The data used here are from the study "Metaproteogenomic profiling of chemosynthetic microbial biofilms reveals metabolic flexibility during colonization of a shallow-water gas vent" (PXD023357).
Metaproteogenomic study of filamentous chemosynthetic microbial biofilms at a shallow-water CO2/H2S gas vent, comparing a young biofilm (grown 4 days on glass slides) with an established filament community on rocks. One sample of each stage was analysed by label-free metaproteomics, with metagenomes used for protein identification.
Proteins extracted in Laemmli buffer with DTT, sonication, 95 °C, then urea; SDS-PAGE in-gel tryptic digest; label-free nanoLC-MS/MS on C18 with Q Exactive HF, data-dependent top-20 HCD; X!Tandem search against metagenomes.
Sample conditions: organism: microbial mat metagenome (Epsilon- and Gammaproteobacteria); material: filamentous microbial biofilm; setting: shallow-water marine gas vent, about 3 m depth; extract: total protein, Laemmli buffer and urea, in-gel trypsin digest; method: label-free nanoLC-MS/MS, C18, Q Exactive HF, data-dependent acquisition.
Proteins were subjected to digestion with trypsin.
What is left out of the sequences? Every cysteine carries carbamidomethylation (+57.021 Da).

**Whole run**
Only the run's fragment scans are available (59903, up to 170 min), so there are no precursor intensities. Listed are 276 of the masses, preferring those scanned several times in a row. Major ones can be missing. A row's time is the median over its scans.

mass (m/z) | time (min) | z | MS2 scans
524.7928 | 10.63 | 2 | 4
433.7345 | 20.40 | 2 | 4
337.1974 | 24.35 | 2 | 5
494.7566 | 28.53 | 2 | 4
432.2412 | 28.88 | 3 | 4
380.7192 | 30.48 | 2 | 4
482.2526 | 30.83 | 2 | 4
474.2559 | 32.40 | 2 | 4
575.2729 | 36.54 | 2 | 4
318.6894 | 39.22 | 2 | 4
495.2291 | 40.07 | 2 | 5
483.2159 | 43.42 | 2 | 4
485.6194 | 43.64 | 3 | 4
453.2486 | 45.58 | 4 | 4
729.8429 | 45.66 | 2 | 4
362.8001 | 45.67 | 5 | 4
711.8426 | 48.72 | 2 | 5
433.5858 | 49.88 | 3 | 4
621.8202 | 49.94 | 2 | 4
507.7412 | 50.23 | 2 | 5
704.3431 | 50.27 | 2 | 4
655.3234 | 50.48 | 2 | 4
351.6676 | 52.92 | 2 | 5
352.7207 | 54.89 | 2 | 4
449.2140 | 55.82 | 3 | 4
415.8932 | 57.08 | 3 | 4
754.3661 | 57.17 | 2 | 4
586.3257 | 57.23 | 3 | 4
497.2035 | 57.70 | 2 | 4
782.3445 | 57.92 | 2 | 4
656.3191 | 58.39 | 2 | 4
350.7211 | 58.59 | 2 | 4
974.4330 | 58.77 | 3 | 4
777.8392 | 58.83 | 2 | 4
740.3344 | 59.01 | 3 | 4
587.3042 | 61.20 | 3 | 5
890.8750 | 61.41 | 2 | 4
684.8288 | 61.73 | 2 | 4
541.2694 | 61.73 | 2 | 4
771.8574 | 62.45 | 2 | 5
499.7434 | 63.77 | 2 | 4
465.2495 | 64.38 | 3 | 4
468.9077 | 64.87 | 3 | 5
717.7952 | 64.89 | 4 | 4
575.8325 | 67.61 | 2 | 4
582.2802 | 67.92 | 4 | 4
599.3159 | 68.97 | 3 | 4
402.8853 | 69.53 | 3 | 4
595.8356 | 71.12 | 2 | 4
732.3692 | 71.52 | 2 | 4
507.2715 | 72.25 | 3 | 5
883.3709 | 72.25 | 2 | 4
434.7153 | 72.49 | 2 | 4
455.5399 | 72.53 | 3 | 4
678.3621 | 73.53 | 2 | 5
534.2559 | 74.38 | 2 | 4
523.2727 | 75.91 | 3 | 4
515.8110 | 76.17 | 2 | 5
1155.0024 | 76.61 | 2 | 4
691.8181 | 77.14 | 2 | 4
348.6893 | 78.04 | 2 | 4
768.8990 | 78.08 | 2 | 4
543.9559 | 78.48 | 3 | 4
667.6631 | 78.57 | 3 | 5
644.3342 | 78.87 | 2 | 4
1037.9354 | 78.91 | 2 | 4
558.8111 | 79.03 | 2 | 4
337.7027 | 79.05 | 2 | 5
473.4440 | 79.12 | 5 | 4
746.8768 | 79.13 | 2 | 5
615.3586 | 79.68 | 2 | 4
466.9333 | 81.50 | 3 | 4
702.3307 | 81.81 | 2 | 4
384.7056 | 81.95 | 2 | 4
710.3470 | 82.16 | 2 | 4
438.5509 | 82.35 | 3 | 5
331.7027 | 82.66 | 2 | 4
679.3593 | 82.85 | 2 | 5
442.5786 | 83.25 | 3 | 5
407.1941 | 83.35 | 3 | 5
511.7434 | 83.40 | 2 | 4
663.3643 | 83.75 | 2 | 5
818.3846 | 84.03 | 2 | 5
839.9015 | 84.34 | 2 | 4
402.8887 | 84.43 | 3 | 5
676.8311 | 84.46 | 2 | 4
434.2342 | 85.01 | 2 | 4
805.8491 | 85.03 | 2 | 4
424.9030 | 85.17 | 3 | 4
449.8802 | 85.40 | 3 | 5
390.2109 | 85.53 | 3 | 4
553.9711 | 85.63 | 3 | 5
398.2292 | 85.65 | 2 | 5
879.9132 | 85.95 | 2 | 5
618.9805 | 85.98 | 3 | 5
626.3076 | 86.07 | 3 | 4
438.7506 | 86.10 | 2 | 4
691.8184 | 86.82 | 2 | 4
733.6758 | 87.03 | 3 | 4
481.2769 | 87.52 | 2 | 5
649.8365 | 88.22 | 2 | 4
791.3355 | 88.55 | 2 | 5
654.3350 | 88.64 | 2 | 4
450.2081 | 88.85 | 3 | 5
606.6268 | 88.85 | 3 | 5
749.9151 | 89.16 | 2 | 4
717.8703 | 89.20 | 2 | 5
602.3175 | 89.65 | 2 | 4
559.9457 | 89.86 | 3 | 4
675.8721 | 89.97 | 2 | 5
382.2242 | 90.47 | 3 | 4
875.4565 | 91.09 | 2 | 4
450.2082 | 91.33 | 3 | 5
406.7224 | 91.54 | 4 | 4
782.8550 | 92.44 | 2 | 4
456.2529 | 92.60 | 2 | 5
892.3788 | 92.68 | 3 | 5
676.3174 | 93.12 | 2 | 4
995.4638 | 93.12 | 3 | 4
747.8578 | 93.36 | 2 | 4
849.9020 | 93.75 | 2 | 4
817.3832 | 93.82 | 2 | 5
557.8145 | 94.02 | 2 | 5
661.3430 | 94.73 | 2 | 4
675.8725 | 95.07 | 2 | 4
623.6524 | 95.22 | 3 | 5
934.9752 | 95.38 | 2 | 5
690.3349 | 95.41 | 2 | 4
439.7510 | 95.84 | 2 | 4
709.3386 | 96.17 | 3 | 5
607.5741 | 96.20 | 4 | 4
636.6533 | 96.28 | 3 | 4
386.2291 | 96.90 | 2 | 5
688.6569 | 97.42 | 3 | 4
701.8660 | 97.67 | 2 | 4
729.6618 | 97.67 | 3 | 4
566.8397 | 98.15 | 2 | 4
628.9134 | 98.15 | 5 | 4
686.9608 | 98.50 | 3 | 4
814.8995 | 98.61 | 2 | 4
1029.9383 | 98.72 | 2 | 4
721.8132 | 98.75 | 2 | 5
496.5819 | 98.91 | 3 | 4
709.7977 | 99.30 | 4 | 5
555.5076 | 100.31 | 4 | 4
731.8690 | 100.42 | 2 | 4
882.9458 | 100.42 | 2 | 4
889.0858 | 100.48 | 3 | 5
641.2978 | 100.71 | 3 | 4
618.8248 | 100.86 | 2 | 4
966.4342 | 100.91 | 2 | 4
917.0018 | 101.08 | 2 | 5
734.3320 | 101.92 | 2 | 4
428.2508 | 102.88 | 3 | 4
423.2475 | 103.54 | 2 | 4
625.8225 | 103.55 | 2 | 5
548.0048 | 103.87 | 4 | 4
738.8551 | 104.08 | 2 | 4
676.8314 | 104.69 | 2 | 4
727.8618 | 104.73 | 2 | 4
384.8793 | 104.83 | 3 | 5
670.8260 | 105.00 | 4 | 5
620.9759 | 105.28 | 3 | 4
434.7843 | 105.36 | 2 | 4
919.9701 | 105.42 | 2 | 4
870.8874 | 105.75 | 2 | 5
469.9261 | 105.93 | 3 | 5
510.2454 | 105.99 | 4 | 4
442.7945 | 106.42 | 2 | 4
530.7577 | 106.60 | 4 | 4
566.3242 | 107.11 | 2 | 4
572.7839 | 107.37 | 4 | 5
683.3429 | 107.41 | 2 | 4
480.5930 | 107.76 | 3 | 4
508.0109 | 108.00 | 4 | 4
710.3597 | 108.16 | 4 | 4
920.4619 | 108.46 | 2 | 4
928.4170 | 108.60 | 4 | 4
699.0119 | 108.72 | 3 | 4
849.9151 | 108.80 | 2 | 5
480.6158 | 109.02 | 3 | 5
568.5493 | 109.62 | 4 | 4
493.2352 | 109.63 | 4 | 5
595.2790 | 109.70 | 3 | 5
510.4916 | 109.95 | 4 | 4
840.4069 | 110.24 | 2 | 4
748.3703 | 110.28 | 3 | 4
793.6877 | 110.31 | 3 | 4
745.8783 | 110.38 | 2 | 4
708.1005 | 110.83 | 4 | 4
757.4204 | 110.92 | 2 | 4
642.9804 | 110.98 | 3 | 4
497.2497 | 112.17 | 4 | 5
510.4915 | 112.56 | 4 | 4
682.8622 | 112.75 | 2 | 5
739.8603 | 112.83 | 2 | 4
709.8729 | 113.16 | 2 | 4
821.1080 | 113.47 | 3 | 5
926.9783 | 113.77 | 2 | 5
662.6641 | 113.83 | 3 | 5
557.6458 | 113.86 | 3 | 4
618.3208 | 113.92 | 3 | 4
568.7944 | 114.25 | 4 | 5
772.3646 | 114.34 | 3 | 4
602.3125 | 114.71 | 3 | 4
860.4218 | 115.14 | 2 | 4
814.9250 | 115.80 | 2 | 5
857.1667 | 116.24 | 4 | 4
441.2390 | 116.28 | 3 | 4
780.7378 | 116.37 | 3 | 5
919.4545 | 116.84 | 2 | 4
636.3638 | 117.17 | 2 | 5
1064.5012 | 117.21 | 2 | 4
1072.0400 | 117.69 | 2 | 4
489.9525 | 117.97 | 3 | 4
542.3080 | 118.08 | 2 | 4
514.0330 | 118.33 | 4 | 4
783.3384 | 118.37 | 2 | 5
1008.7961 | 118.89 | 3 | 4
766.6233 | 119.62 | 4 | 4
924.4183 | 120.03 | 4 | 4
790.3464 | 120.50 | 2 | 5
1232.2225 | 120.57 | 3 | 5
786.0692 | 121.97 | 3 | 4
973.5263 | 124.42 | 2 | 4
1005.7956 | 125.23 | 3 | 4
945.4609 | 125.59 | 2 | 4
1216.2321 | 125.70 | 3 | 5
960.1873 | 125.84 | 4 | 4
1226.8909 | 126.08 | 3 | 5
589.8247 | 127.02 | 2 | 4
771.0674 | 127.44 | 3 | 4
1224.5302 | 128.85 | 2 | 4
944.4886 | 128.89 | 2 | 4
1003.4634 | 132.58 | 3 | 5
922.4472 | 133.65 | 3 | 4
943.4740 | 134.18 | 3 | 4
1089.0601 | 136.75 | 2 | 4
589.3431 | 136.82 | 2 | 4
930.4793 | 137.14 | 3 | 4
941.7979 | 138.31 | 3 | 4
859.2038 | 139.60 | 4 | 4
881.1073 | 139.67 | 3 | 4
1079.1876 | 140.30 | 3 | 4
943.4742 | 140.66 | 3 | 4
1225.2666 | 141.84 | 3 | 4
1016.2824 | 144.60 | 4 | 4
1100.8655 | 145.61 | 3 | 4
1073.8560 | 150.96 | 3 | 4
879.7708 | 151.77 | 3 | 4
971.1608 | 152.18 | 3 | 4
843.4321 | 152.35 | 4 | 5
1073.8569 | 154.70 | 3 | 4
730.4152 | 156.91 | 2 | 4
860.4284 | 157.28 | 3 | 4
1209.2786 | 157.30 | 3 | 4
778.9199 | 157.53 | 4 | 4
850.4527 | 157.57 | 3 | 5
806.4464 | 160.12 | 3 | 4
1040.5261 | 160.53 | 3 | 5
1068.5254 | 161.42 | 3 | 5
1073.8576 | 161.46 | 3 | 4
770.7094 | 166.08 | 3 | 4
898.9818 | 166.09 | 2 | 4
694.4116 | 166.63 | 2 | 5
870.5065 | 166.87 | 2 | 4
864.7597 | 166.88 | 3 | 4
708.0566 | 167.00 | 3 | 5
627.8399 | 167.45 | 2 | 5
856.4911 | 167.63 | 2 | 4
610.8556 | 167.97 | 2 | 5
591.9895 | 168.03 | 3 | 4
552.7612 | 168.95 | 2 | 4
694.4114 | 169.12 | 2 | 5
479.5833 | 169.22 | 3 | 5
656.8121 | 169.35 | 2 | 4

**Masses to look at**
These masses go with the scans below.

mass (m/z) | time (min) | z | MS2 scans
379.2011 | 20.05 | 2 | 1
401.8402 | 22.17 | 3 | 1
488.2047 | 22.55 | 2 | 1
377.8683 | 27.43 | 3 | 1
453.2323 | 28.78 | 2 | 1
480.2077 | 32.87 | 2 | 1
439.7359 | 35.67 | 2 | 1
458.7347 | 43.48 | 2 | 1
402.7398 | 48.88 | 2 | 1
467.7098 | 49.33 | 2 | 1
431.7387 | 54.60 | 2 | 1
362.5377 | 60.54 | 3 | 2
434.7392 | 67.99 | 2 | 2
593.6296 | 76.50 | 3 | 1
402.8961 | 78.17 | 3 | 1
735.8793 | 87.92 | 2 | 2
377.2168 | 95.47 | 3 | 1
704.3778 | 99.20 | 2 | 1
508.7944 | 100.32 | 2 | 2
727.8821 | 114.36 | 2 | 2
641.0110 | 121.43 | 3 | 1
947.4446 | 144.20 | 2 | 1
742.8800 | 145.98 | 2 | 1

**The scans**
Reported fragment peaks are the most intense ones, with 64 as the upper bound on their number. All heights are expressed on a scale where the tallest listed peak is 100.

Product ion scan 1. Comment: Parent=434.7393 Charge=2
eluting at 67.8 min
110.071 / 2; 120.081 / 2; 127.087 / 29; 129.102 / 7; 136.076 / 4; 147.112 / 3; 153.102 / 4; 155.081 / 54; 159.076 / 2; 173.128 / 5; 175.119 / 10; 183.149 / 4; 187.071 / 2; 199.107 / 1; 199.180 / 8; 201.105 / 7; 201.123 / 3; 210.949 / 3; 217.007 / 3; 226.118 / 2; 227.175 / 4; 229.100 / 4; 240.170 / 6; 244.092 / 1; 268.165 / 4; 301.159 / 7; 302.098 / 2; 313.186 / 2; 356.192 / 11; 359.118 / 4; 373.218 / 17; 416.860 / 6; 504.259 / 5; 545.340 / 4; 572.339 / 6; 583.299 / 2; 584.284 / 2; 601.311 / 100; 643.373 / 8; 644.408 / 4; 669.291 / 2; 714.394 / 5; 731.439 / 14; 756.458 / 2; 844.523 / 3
Explained peaks: 127.09 (a2), 155.08 (b2), 175.12 (y1), 199.11 (int(PT)), 201.11 (int(PM-CO)), 229.10 (int(PM)), 240.17 (a3), 268.17 (b3), 301.16 (y5^2+), 356.19 (y3-NH3), 373.22 (y3), 504.26 (y4), 583.30 (y5-H2O), 584.28 (y5-NH3), 601.31 (y5), 714.39 (y6)
Candidate: GPIPMPTR
Match confidence: 85%

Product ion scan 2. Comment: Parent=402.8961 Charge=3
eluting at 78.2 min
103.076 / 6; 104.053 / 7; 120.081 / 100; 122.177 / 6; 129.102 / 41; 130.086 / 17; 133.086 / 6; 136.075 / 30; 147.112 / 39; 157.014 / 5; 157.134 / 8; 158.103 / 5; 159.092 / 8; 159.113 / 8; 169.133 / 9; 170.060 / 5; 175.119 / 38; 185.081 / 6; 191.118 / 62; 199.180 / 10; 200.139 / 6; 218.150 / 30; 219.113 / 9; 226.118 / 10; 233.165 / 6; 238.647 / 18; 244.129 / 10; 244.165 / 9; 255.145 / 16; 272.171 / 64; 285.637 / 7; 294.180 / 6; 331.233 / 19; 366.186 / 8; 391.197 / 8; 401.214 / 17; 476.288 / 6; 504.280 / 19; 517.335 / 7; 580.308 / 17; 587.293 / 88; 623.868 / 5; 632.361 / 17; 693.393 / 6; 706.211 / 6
Explained peaks: 120.08 (immonium F), 129.10 (y1-H2O), 130.09 (y1-NH3), 147.11 (y1), 200.14 (y2-H2O), 218.15 (y2), 226.12 (b2-H2O), 244.13 (b2), 331.23 (y3), 391.20 (b3), 476.29 (a4), 504.28 (b4), 517.34 (y5), 632.36 (y6)
Candidate: KDFIADSVIAK
Match confidence: 99%

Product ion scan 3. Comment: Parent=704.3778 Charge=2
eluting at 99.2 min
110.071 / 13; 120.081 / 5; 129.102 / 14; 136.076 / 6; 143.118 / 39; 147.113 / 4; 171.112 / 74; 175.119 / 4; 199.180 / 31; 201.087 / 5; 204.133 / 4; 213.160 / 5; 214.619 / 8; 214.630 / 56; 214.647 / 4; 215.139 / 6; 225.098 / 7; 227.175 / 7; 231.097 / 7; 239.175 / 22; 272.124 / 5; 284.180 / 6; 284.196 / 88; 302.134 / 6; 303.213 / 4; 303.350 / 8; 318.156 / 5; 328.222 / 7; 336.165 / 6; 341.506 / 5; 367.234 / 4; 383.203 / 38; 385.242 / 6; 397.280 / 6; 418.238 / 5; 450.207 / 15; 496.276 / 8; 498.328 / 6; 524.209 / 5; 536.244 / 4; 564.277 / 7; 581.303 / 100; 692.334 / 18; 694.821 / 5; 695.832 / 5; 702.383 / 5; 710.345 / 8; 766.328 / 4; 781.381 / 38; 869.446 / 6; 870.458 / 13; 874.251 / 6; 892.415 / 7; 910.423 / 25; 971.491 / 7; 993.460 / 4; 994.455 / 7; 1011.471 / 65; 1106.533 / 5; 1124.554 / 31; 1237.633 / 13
Explained peaks: 110.07 (immonium H), 143.12 (a2), 171.11 (b2), 199.18 (int(IL-CO)), 201.09 (int(EA)), 213.16 (int(VI)), 215.14 (int(LT)), 227.18 (int(IL)), 231.10 (int(TE)), 284.20 (b3), 302.13 (int(TEA)), 318.16 (int(PTH-H2O)), 328.22 (int(ILT)), 336.17 (int(PTH)), 383.20 (y3), 397.28 (b4), 450.21 (int(PTHN)), 498.33 (b5), 564.28 (y5-NH3), 581.30 (y5), 692.33 (y6-H2O), 710.35 (y6), 781.38 (y7), 892.42 (y8-H2O), 910.42 (y8), 993.46 (y9-H2O), 1011.47 (y9), 1124.55 (y10), 1237.63 (y11)
Candidate: AVILTEAEPTHNL
Match confidence: 99%

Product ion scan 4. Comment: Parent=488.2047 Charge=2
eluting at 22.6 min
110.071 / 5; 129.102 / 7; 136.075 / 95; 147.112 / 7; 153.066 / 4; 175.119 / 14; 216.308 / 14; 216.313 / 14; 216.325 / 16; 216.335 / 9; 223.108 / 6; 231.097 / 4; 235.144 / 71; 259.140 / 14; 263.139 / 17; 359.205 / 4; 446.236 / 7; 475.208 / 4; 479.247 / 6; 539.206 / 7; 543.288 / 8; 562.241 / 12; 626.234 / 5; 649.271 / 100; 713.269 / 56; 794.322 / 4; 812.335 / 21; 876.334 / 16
Explained peaks: 136.08 (immonium Y), 175.12 (y1), 235.14 (a2), 263.14 (b2), 475.21 (y4-CH4SO), 539.21 (y4), 562.24 (y5-CH4SO), 626.23 (y5), 649.27 (y6-CH4SO), 713.27 (y6), 812.34 (y7-CH4SO), 876.33 (y7)
Candidate: VYSSGCM[+15.9949]R
Match confidence: 99%

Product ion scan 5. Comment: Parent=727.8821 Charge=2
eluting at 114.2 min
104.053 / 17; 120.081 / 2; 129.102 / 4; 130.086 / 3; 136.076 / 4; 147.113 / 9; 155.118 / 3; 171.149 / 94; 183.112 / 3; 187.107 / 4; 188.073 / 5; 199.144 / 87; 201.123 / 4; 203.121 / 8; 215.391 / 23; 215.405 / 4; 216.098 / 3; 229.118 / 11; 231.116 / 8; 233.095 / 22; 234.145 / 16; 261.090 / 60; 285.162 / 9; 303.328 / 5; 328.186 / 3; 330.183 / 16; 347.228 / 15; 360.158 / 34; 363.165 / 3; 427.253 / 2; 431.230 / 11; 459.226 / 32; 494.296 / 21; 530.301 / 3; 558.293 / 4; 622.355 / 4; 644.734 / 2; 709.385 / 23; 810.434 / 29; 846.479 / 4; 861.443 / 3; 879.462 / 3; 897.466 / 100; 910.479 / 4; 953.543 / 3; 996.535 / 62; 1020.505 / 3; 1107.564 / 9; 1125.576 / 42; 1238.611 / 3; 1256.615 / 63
Explained peaks: 104.05 (immonium M), 120.08 (immonium F), 129.10 (y1-H2O), 130.09 (y1-NH3), 147.11 (y1), 171.15 (a2), 183.11 (int(LS-H2O)), 187.11 (int(VS)), 199.14 (b2), 201.12 (int(LS)), 203.12 (int(VM-CO)), 216.10 (int(SQ)), 229.12 (int(EV)), 231.12 (int(VM)), 233.10 (int(ME-CO)), 234.15 (y2), 261.09 (int(ME)), 330.18 (b3), 347.23 (y3), 360.16 (int(VME)), 363.17 (int(SQF)), 431.23 (a4), 459.23 (b4), 494.30 (y4), 530.30 (a5), 558.29 (b5), 622.36 (y5), 709.39 (y6), 810.43 (y7), 879.46 (y8-H2O), 897.47 (y8), 996.54 (y9), 1107.56 (y10-H2O), 1125.58 (y10), 1238.61 (y11-H2O), 1256.62 (y11)
Candidate: VVMEVSTSQFLSK
Match confidence: 99%

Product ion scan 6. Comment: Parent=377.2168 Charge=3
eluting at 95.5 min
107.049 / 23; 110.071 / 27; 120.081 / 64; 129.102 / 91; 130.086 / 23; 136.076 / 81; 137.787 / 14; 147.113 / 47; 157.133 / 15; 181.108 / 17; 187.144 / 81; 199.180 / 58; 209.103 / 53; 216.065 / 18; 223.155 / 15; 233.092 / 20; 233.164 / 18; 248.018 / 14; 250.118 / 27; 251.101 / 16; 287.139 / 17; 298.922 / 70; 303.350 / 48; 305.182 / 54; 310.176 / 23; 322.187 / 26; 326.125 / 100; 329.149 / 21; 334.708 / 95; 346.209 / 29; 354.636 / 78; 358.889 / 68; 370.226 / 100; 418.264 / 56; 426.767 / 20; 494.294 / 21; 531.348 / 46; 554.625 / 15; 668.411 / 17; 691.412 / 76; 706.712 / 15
Explained peaks: 110.07 (immonium H), 129.10 (y1-H2O), 130.09 (y1-NH3), 136.08 (immonium Y), 147.11 (y1), 250.12 (a2), 305.18 (y3), 322.19 (int(IAH)), 334.71 (y6^2+), 370.23 (y7^2+), 418.26 (y4), 426.77 (y8^2+), 531.35 (y5), 668.41 (y6)
Candidate: NYIAHILSAK
Match confidence: 99%

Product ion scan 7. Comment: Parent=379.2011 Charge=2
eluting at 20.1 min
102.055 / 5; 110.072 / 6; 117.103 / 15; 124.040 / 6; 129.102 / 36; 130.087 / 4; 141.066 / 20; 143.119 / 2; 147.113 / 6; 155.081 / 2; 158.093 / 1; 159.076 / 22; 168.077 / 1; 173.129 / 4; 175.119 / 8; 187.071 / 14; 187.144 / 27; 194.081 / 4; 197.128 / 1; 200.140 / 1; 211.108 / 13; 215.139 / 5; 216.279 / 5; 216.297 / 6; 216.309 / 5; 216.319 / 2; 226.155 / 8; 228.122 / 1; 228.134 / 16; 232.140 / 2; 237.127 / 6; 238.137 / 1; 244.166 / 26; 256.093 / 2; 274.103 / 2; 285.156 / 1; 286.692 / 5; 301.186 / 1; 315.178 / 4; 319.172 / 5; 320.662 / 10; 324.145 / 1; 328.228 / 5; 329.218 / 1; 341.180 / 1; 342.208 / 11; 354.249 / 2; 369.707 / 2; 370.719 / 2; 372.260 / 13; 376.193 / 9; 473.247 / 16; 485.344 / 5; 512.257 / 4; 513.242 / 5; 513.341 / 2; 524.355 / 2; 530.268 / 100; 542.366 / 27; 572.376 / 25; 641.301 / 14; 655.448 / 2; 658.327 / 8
Explained peaks: 158.09 (y1-NH3), 175.12 (y1), 200.14 (a2), 211.11 (b2-NH3), 228.12 (y5-H2O^2+), 228.13 (b2), 232.14 (y2), 237.13 (y5^2+), 285.16 (b3), 319.17 (y3), 320.66 (y7-H2O^2+), 376.19 (y4), 473.25 (y5), 512.26 (y6-H2O), 513.24 (y6-NH3), 530.27 (y6), 641.30 (y7-NH3), 658.33 (y7)
Candidate: VQGPGSGR
Match confidence: 99%

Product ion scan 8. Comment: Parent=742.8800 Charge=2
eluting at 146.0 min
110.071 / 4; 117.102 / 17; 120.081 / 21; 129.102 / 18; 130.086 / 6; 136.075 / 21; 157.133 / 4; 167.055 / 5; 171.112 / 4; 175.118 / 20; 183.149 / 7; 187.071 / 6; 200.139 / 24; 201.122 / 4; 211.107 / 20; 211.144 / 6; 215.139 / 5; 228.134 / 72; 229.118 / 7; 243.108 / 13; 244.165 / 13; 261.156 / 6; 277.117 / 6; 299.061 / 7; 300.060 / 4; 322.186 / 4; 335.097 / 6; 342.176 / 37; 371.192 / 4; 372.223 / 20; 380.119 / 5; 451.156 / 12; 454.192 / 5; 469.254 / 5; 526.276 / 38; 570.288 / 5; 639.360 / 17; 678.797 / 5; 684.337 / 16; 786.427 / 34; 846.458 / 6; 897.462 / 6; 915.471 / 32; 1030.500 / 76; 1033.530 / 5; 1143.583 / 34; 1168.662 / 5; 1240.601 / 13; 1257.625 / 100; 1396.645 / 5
Explained peaks: 120.08 (immonium F), 171.11 (int(IG)), 175.12 (y1), 200.14 (a2), 201.12 (int(ID-CO)), 211.11 (b2-NH3), 228.13 (b2), 229.12 (int(ID)), 243.11 (int(QN)), 277.12 (int(EF)), 322.19 (y2), 342.18 (b3), 469.25 (y3), 526.28 (y4), 570.29 (b5), 639.36 (y5), 684.34 (y11-H2O^2+), 786.43 (y6), 897.46 (y7-H2O), 915.47 (y7), 1030.50 (y8), 1143.58 (y9), 1240.60 (y10-NH3), 1257.63 (y10)
Candidate: VQNIDEFIGFFR
Match confidence: 99%

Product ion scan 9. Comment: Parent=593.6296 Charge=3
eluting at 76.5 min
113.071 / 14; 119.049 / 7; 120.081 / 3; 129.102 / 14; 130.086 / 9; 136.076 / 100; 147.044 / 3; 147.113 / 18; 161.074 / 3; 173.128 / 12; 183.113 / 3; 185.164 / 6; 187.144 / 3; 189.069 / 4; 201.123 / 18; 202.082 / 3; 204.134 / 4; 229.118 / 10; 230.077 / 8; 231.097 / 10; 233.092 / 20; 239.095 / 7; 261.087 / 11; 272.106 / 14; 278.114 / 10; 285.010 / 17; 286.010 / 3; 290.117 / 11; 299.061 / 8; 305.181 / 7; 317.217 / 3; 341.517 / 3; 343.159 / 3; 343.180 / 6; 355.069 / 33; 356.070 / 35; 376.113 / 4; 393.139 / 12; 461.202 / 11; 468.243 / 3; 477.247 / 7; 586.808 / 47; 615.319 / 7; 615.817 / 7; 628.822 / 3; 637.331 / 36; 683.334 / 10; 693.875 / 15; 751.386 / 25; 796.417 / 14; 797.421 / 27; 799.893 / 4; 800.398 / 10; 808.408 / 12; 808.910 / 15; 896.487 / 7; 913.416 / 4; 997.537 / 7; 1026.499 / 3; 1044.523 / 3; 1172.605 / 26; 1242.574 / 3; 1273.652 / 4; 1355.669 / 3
Explained peaks: 129.10 (y1-H2O), 130.09 (y1-NH3), 136.08 (immonium Y), 147.11 (y1), 201.12 (int(DI-CO)), 202.08 (int(ND-CO)), 229.12 (int(DI)), 230.08 (int(ND)), 261.09 (b2-NH3), 278.11 (b2), 317.22 (y3), 343.16 (int(NDI)), 376.11 (b3-NH3), 393.14 (b3), 477.25 (y4), 586.81 (y10^2+), 628.82 (y11-NH3^2+), 637.33 (y11^2+), 693.88 (y12^2+), 751.39 (y13^2+), 799.89 (y14-NH3^2+), 808.41 (y14^2+), 808.91 (y14^2+ iso1), 1172.61 (y10), 1273.65 (y11)
Candidate: YNDITPALREECGIK
Match confidence: 99%

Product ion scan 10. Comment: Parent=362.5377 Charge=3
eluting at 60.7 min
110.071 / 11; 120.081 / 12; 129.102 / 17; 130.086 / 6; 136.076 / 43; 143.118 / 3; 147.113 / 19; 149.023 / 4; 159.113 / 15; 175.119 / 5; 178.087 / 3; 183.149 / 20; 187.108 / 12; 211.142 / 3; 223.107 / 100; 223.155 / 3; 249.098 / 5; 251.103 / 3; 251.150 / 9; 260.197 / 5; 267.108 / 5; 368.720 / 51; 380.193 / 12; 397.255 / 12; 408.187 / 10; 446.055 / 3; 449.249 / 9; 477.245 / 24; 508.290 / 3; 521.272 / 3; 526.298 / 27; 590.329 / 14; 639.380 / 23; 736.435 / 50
Explained peaks: 110.07 (immonium H), 129.10 (y1-H2O), 130.09 (y1-NH3), 136.08 (immonium Y), 147.11 (y1), 159.11 (a2), 183.15 (int(PI-CO)), 187.11 (b2), 211.14 (int(PI)), 223.11 (int(SY-CO)), 223.16 (int(HI-CO)), 249.10 (int(EH-H2O)), 251.10 (int(SY)), 251.15 (int(HI)), 260.20 (y2), 267.11 (int(EH)), 368.72 (y6^2+), 380.19 (int(IEH)), 397.26 (y3), 477.25 (int(PIEH)), 508.29 (y4-H2O), 526.30 (y4), 590.33 (int(PIEHI)), 639.38 (y5), 736.44 (y6)
Candidate: VSYPIEHIK
Match confidence: 99%

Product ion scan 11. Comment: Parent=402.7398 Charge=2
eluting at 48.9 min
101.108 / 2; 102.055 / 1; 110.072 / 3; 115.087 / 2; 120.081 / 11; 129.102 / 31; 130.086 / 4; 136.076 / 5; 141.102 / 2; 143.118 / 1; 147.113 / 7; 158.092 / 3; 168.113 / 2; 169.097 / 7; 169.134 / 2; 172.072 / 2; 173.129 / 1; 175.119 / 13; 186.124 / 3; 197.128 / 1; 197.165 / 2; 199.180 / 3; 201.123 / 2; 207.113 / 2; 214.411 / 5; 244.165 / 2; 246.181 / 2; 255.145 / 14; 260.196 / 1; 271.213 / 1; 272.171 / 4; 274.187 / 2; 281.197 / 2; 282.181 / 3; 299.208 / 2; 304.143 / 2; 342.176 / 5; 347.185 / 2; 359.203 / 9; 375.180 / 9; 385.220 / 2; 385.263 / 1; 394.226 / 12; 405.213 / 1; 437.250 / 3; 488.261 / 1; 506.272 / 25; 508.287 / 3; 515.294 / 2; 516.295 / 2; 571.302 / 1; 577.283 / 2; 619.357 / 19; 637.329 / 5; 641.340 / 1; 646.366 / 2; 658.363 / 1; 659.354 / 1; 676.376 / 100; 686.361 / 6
Explained peaks: 101.11 (a1), 120.08 (immonium F), 158.09 (y1-NH3), 168.11 (b2-H2O), 169.10 (b2-NH3), 175.12 (y1), 186.12 (b2), 255.15 (y2-NH3), 271.21 (a3), 272.17 (y2), 281.20 (b3-H2O), 282.18 (b3-NH3), 299.21 (b3), 342.18 (y3-NH3), 359.20 (y3), 394.23 (p-NH3^2+), 405.21 (int(GLFS)), 488.26 (y4-H2O), 506.27 (y4), 515.29 (b5-H2O), 619.36 (y5), 658.36 (y6-H2O), 659.35 (y6-NH3), 676.38 (y6)
Candidate: KGLFSPR
Match confidence: 99%
Apparently also in the isolation window: RM[+15.9949]APVEAYVR (3+), giving 274.19 (y2), 304.14 (b2), 375.18 (b3), 437.25 (y3), 508.29 (y4), 571.30 (b5), 637.33 (y5)

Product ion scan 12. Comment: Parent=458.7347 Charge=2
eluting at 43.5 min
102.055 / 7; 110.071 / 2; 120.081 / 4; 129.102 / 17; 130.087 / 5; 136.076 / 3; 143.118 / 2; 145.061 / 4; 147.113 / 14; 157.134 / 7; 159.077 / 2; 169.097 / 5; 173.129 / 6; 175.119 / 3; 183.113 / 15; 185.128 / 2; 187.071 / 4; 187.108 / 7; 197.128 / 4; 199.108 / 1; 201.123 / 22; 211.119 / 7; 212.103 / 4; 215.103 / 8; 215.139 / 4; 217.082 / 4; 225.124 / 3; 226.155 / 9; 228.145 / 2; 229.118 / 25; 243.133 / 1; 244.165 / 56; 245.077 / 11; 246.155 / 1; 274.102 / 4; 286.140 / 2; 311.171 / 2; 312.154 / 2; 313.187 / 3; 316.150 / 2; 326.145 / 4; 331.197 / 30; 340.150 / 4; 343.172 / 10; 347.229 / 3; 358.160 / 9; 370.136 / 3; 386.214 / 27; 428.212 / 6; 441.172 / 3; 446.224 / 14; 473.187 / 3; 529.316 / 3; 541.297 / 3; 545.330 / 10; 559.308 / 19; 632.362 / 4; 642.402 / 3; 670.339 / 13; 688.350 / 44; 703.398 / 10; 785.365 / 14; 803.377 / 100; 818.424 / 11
Explained peaks: 102.06 (immonium E), 129.10 (y1-H2O), 130.09 (y1-NH3), 147.11 (y1), 201.12 (a2), 215.10 (y4-NH3^2+), 215.14 (int(EL-CO)), 217.08 (int(DE-CO)), 225.12 (int(EL-H2O)), 226.16 (y2-H2O), 229.12 (b2), 243.13 (int(EL)), 244.17 (y2), 245.08 (int(DE)), 313.19 (y3-H2O), 316.15 (int(LDS)), 331.20 (y3), 340.15 (b3-H2O), 358.16 (b3), 428.21 (y4-H2O), 446.22 (y4), 473.19 (int(DELD)), 541.30 (y5-H2O), 559.31 (y5), 670.34 (y6-H2O), 688.35 (y6), 785.37 (y7-H2O), 803.38 (y7)
Candidate: IDELDSPK
Match confidence: 99%

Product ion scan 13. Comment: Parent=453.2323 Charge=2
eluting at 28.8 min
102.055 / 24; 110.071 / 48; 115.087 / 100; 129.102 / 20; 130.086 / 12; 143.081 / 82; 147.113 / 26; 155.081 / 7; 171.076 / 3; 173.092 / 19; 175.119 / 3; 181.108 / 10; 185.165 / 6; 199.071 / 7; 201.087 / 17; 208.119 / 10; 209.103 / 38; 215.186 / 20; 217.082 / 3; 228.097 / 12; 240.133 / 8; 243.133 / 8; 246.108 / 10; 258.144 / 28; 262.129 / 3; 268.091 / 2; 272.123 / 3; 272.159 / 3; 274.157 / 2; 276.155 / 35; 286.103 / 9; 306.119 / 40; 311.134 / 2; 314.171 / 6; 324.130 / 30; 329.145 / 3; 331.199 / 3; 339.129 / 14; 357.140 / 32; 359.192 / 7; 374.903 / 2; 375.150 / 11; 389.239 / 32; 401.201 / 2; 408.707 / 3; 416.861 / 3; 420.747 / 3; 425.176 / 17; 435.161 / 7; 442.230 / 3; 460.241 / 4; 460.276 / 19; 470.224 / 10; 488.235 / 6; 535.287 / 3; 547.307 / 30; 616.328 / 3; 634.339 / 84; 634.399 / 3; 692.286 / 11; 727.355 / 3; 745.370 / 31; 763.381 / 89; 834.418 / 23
Explained peaks: 102.06 (immonium E), 115.09 (a2), 129.10 (y1-H2O), 130.09 (y1-NH3), 143.08 (b2), 147.11 (y1), 173.09 (int(AE-CO)), 199.07 (int(ES-H2O)), 201.09 (int(AE)), 217.08 (int(ES)), 228.10 (int(SSA-H2O)), 243.13 (int(LE)), 246.11 (int(SSA)), 258.14 (y2-H2O), 272.12 (b3), 272.16 (int(SAL)), 274.16 (y5^2+), 276.16 (y2), 314.17 (int(ALE)), 359.19 (int(SSAL)), 375.15 (int(AESS)), 389.24 (y3), 401.20 (int(SALE)), 408.71 (y8-H2O^2+), 460.28 (y4), 547.31 (y5), 616.33 (y6-H2O), 634.34 (y6), 745.37 (y7-H2O), 763.38 (y7), 834.42 (y8)
Candidate: AAESSALEK
Match confidence: 99%

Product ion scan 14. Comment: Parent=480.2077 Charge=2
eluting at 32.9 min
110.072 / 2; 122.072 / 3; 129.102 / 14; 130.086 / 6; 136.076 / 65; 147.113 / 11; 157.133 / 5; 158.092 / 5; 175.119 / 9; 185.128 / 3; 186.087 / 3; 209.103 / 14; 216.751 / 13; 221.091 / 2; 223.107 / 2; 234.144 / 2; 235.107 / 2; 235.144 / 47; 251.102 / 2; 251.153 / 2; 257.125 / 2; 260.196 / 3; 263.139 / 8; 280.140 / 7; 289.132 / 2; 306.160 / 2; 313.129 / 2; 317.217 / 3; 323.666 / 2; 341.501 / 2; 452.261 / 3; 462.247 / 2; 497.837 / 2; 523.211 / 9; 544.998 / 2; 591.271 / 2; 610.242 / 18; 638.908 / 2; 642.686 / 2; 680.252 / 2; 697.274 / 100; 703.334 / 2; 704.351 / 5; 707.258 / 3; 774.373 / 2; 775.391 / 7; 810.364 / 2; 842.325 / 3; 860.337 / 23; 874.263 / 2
Compared with scan 4, this peptide measures about 15.99 Da lighter. Recurring here: that scan's b2 and y1. Moved by the same mass: scan 4's y4 to 523.21, y5 to 610.24, y6 to 697.27, y7 to 860.34.
Explained peaks: 136.08 (immonium Y), 158.09 (y1-NH3), 175.12 (y1), 223.11 (int(YS-CO)), 235.14 (a2), 251.10 (int(YS)), 263.14 (b2), 289.13 (y2-NH3), 306.16 (y2), 523.21 (y4), 610.24 (y5), 680.25 (y6-NH3), 697.27 (y6), 842.33 (y7-H2O), 860.34 (y7)
Candidate: VYSSGCMR
Match confidence: 99%

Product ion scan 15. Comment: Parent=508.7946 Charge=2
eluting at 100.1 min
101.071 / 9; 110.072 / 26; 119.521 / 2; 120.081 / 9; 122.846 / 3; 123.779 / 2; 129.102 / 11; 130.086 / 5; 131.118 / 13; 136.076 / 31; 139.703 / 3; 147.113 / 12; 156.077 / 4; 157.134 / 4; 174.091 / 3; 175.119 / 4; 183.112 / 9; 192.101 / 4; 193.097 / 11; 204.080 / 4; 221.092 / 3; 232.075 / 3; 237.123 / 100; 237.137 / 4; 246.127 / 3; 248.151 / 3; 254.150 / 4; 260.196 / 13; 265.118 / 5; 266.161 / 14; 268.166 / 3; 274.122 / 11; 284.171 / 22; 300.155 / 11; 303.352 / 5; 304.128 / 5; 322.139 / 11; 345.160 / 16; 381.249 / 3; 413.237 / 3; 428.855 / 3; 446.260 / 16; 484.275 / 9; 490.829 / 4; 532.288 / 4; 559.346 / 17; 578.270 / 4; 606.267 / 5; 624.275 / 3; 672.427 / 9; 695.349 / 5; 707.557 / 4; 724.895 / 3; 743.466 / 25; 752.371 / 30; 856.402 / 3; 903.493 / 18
Explained peaks: 129.10 (y1-H2O), 130.09 (y1-NH3), 147.11 (y1), 246.13 (a2), 260.20 (y2), 274.12 (b2), 300.16 (int(IGE)), 345.16 (b3), 413.24 (int(IIGE)), 446.26 (y4), 559.35 (y5), 672.43 (y6), 743.47 (y7), 903.49 (y8)
Candidate: ICAIIGEIK
Match confidence: 99%

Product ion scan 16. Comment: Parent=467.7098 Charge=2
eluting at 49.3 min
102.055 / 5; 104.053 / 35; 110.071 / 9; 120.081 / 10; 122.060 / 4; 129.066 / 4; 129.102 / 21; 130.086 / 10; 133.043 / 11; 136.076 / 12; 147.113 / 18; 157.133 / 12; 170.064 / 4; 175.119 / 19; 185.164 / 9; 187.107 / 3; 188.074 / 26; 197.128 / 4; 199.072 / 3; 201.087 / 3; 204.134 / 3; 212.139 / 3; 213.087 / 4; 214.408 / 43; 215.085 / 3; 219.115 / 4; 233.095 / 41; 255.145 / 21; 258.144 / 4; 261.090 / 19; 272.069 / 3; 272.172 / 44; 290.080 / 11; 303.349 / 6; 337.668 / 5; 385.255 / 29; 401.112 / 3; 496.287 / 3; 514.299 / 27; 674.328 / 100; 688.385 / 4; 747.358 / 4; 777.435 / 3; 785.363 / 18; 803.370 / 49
Explained peaks: 102.06 (immonium E), 104.05 (immonium M), 133.04 (immonium C(cam)), 175.12 (y1), 233.10 (a2), 255.15 (y2-NH3), 261.09 (b2), 272.07 (int(EC-H2O)), 272.17 (y2), 290.08 (int(EC)), 337.67 (y5^2+), 385.26 (y3), 496.29 (y4-H2O), 514.30 (y4), 674.33 (y5), 785.36 (y6-H2O), 803.37 (y6)
Candidate: MECEIPR
Match confidence: 50%
Also possible: MECELPR - 50%
Mass alone cannot separate the I and L versions.

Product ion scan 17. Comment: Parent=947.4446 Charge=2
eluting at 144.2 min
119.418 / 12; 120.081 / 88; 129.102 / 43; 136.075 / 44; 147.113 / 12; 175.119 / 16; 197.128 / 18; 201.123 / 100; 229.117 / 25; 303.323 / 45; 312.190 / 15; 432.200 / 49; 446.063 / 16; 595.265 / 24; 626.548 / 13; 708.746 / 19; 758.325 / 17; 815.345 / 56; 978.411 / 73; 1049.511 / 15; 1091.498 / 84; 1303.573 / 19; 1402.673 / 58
Explained peaks: 120.08 (immonium F), 136.08 (immonium Y), 175.12 (y1), 201.12 (a2), 229.12 (b2), 312.19 (int(PTI)), 432.20 (y3), 595.27 (y4), 758.33 (y5), 815.35 (y6), 978.41 (y7), 1091.50 (y8), 1402.67 (y11)
Candidate: DLFDPTIIYGYYPCR at M+1
Match confidence: 90%

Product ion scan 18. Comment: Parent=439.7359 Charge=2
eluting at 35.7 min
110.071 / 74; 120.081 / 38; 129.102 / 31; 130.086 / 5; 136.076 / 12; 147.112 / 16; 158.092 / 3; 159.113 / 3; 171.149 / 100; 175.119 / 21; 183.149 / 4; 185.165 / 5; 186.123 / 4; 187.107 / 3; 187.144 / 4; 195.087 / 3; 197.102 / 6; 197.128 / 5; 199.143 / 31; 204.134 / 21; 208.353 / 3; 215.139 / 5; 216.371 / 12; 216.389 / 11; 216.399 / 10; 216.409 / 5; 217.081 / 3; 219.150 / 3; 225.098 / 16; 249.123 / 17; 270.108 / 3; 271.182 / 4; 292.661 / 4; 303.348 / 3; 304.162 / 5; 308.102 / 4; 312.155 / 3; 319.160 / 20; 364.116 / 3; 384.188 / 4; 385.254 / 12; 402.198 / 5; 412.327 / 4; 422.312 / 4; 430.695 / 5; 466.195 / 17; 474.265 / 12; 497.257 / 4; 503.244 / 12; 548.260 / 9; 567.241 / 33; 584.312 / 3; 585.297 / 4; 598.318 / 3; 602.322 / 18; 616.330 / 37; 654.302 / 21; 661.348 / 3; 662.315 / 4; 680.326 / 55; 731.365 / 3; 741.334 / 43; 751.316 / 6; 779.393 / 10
Explained peaks: 129.10 (y1-H2O), 130.09 (y1-NH3), 147.11 (y1), 171.15 (a2), 186.12 (y2-H2O), 187.11 (y2-NH3), 199.14 (b2), 204.13 (y2), 319.16 (y3), 364.12 (int(TM[+15.9949]N[+0.9840])), 402.20 (y4-CH4SO), 466.20 (y4), 503.24 (y5-CH4SO), 567.24 (y5), 616.33 (y6-CH4SO), 662.32 (y6-H2O), 680.33 (y6), 779.39 (y7)
Candidate: VVITM[+15.9949]N[+0.9840]GK
Match confidence: 99%

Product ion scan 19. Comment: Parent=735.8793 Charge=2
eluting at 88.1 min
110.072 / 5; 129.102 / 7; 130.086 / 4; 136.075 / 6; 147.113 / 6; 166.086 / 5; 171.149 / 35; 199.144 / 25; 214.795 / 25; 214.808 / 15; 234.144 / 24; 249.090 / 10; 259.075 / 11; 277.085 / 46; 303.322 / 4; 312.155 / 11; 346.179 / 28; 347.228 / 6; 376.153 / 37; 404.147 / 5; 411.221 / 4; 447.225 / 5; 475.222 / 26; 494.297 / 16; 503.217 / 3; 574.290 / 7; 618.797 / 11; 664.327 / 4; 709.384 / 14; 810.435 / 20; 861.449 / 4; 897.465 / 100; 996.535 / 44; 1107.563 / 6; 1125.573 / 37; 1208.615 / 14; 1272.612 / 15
Compared with scan 5, this peptide measures about 15.99 Da heavier. Recurring here: that scan's y2, y3, y4, y6, y7, y8, y9 and y10. Moved by the same mass: scan 5's b3 to 346.18, b4 to 475.22, b5 to 574.29, y11 to 1272.61.
Explained peaks: 129.10 (y1-H2O), 130.09 (y1-NH3), 147.11 (y1), 171.15 (a2), 199.14 (b2), 234.14 (y2), 249.09 (int(M[+15.9949]E-CO)), 259.08 (int(M[+15.9949]E-H2O)), 277.09 (int(M[+15.9949]E)), 346.18 (b3), 347.23 (y3), 376.15 (int(VM[+15.9949]E)), 411.22 (b4-CH4SO), 447.23 (a4), 475.22 (b4), 494.30 (y4), 574.29 (b5), 709.38 (y6), 810.44 (y7), 897.47 (y8), 996.54 (y9), 1107.56 (y10-H2O), 1125.57 (y10), 1208.62 (y11-CH4SO), 1272.61 (y11)
Candidate: VVM[+15.9949]EVSTSQFLSK
Match confidence: 99%

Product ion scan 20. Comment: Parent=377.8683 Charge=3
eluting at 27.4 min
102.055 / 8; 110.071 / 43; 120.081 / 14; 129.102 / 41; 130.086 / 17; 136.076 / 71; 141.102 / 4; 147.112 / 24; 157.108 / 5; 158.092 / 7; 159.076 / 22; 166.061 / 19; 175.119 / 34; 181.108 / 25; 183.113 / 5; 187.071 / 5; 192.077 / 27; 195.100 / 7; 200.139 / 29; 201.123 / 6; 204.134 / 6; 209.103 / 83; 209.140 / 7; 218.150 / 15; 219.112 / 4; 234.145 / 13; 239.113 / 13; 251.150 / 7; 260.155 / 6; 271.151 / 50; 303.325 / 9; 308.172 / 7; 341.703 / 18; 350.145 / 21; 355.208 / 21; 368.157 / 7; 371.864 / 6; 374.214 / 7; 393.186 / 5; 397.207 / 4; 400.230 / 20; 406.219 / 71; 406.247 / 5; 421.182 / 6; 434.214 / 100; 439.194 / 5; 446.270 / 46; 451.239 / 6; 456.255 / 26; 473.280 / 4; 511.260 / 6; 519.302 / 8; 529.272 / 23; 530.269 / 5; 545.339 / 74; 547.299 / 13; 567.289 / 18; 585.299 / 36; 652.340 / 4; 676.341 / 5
Explained peaks: 102.06 (immonium E), 110.07 (immonium H), 129.10 (y1-H2O), 130.09 (y1-NH3), 136.08 (immonium Y), 147.11 (y1), 181.11 (int(HA-CO)), 200.14 (y2-H2O), 201.12 (y2-NH3), 209.10 (int(HA)), 218.15 (y2), 239.11 (int(TH)), 271.15 (b2), 350.15 (int(ETH-H2O)), 355.21 (y3), 368.16 (int(ETH)), 371.86 (p-H2O^3+), 406.22 (a3), 434.21 (b3), 439.19 (int(ETHA)), 456.26 (y4), 519.30 (a4), 530.27 (b4-NH3), 547.30 (b4), 567.29 (y5-H2O), 585.30 (y5), 676.34 (b5)
Candidate: RNYIETHAK
Match confidence: 99%

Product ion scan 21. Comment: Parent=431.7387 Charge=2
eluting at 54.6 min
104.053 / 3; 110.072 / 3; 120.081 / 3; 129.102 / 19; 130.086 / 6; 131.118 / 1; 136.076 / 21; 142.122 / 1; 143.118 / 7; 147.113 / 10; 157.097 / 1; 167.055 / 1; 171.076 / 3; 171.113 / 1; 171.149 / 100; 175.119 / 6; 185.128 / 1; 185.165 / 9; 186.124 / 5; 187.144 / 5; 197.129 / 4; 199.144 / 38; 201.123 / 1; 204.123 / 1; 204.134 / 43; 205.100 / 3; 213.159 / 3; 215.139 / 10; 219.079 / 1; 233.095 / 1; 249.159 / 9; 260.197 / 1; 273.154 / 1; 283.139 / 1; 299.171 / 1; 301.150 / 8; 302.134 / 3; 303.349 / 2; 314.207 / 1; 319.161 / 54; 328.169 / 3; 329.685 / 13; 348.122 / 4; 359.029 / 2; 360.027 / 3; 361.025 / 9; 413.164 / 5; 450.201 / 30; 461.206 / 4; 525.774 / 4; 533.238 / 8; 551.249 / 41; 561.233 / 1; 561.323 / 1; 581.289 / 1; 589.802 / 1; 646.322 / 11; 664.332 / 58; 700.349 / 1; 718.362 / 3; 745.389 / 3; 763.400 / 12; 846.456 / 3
Relative to scan 18, the neutral mass is about 15.99 Da lighter. Recurring here: scan 18's b2, y1, y2 and y3. Moved by the same mass: scan 18's y4 to 450.20, y5 to 551.25, y6 to 664.33, y7 to 763.40.
Explained peaks: 104.05 (immonium M), 129.10 (y1-H2O), 130.09 (y1-NH3), 147.11 (y1), 171.15 (a2), 185.17 (int(VI-CO)), 186.12 (y2-H2O), 187.14 (int(IT-CO)), 197.13 (int(IT-H2O)), 199.14 (b2), 204.13 (y2), 205.10 (int(TM-CO)), 213.16 (int(VI)), 215.14 (int(IT)), 233.10 (int(TM)), 301.15 (y3-H2O), 302.13 (y3-NH3), 314.21 (int(VIT)), 319.16 (y3), 348.12 (int(TMN[+0.9840])), 450.20 (y4), 461.21 (int(ITMN[+0.9840])), 533.24 (y5-H2O), 551.25 (y5), 646.32 (y6-H2O), 664.33 (y6), 745.39 (y7-H2O), 763.40 (y7)
Candidate: VVITMN[+0.9840]GK
Match confidence: 99%

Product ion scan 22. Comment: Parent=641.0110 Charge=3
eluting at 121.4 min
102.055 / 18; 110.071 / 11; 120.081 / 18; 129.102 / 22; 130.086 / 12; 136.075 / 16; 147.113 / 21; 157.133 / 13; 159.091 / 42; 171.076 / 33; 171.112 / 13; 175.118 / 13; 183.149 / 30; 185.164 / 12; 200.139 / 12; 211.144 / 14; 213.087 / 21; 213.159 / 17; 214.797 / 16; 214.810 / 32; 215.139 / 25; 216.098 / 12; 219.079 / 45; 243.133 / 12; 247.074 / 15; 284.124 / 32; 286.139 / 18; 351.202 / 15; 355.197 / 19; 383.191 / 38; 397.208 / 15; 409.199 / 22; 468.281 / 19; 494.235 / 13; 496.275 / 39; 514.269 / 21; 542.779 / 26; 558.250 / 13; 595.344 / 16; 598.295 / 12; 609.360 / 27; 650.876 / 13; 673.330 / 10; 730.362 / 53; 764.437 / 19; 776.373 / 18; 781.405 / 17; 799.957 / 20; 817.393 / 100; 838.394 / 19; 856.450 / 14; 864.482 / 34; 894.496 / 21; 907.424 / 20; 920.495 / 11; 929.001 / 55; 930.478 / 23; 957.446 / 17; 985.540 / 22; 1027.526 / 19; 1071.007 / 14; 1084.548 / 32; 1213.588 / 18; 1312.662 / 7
Explained peaks: 102.06 (immonium E), 110.07 (immonium H), 120.08 (immonium F), 129.10 (y1-H2O), 130.09 (y1-NH3), 147.11 (y1), 183.15 (a2), 211.14 (b2), 284.12 (int(PDA)), 286.14 (int(DAV)), 351.20 (y3), 355.20 (int(GPLS)), 383.19 (int(PDAV)), 397.21 (b4), 409.20 (y8^2+), 468.28 (a5), 496.28 (b5), 514.27 (y10^2+), 542.78 (y11^2+), 595.34 (int(PDAVIV)), 598.30 (y12-H2O^2+), 609.36 (b6), 730.36 (y7), 817.39 (y8), 894.50 (b9), 930.48 (y9), 1027.53 (y10), 1084.55 (y11), 1213.59 (y12), 1312.66 (y13)
Candidate: LPDAVIVEGPLSGGHQGFK
Match confidence: 99%

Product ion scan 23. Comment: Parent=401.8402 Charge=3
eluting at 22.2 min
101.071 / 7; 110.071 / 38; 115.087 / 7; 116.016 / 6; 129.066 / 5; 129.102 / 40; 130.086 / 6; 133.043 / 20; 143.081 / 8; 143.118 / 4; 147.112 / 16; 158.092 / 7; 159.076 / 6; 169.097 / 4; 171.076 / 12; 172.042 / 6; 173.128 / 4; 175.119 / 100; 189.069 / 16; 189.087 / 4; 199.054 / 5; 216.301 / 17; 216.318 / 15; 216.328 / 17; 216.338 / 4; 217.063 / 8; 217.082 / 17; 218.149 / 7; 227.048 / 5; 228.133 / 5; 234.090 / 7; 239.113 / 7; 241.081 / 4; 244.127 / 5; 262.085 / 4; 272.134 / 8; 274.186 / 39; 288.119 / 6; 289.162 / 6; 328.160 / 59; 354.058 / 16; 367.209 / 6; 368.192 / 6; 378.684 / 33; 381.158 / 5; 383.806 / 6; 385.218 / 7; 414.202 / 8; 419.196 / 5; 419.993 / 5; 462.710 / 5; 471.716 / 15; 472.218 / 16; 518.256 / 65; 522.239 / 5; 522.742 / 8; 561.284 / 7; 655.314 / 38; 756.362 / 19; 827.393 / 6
Explained peaks: 110.07 (immonium H), 133.04 (a1), 158.09 (y1-NH3), 175.12 (y1), 189.09 (int(TD-CO)), 217.08 (int(TD)), 234.09 (a2), 239.11 (int(TH)), 262.09 (b2), 274.19 (y2), 288.12 (int(TDA)), 328.16 (y5^2+), 378.68 (y6^2+), 385.22 (y3-H2O), 414.20 (y7^2+), 462.71 (y8-H2O^2+), 471.72 (y8^2+), 472.22 (y8^2+ iso1), 518.26 (y4), 522.24 (y9^2+), 655.31 (y5), 756.36 (y6), 827.39 (y7)
Candidate: CTDATHDEVR
Match confidence: 99%

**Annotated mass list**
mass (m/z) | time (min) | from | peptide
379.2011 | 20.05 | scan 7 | VQGPGSGR
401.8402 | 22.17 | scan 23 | CTDATHDEVR
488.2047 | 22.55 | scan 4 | VYSSGCM[+15.9949]R
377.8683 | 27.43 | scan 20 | RNYIETHAK
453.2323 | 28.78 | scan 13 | AAESSALEK
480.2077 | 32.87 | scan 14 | VYSSGCMR
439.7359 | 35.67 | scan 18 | VVITM[+15.9949]N[+0.9840]GK
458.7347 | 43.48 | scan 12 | IDELDSPK
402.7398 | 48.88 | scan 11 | KGLFSPR
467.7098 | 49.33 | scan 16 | MECEIPR (I or L uncertain)
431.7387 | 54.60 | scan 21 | VVITMN[+0.9840]GK
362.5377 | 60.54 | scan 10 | VSYPIEHIK
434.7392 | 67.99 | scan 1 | GPIPMPTR
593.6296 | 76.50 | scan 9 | YNDITPALREECGIK
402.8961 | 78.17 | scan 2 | KDFIADSVIAK
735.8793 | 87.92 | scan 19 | VVM[+15.9949]EVSTSQFLSK
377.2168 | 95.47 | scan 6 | NYIAHILSAK
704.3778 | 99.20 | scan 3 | AVILTEAEPTHNL
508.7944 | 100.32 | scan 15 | ICAIIGEIK
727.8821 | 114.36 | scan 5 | VVMEVSTSQFLSK
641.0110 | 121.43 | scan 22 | LPDAVIVEGPLSGGHQGFK
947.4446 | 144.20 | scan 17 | DLFDPTIIYGYYPCR at M+1
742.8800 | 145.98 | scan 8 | VQNIDEFIGFFR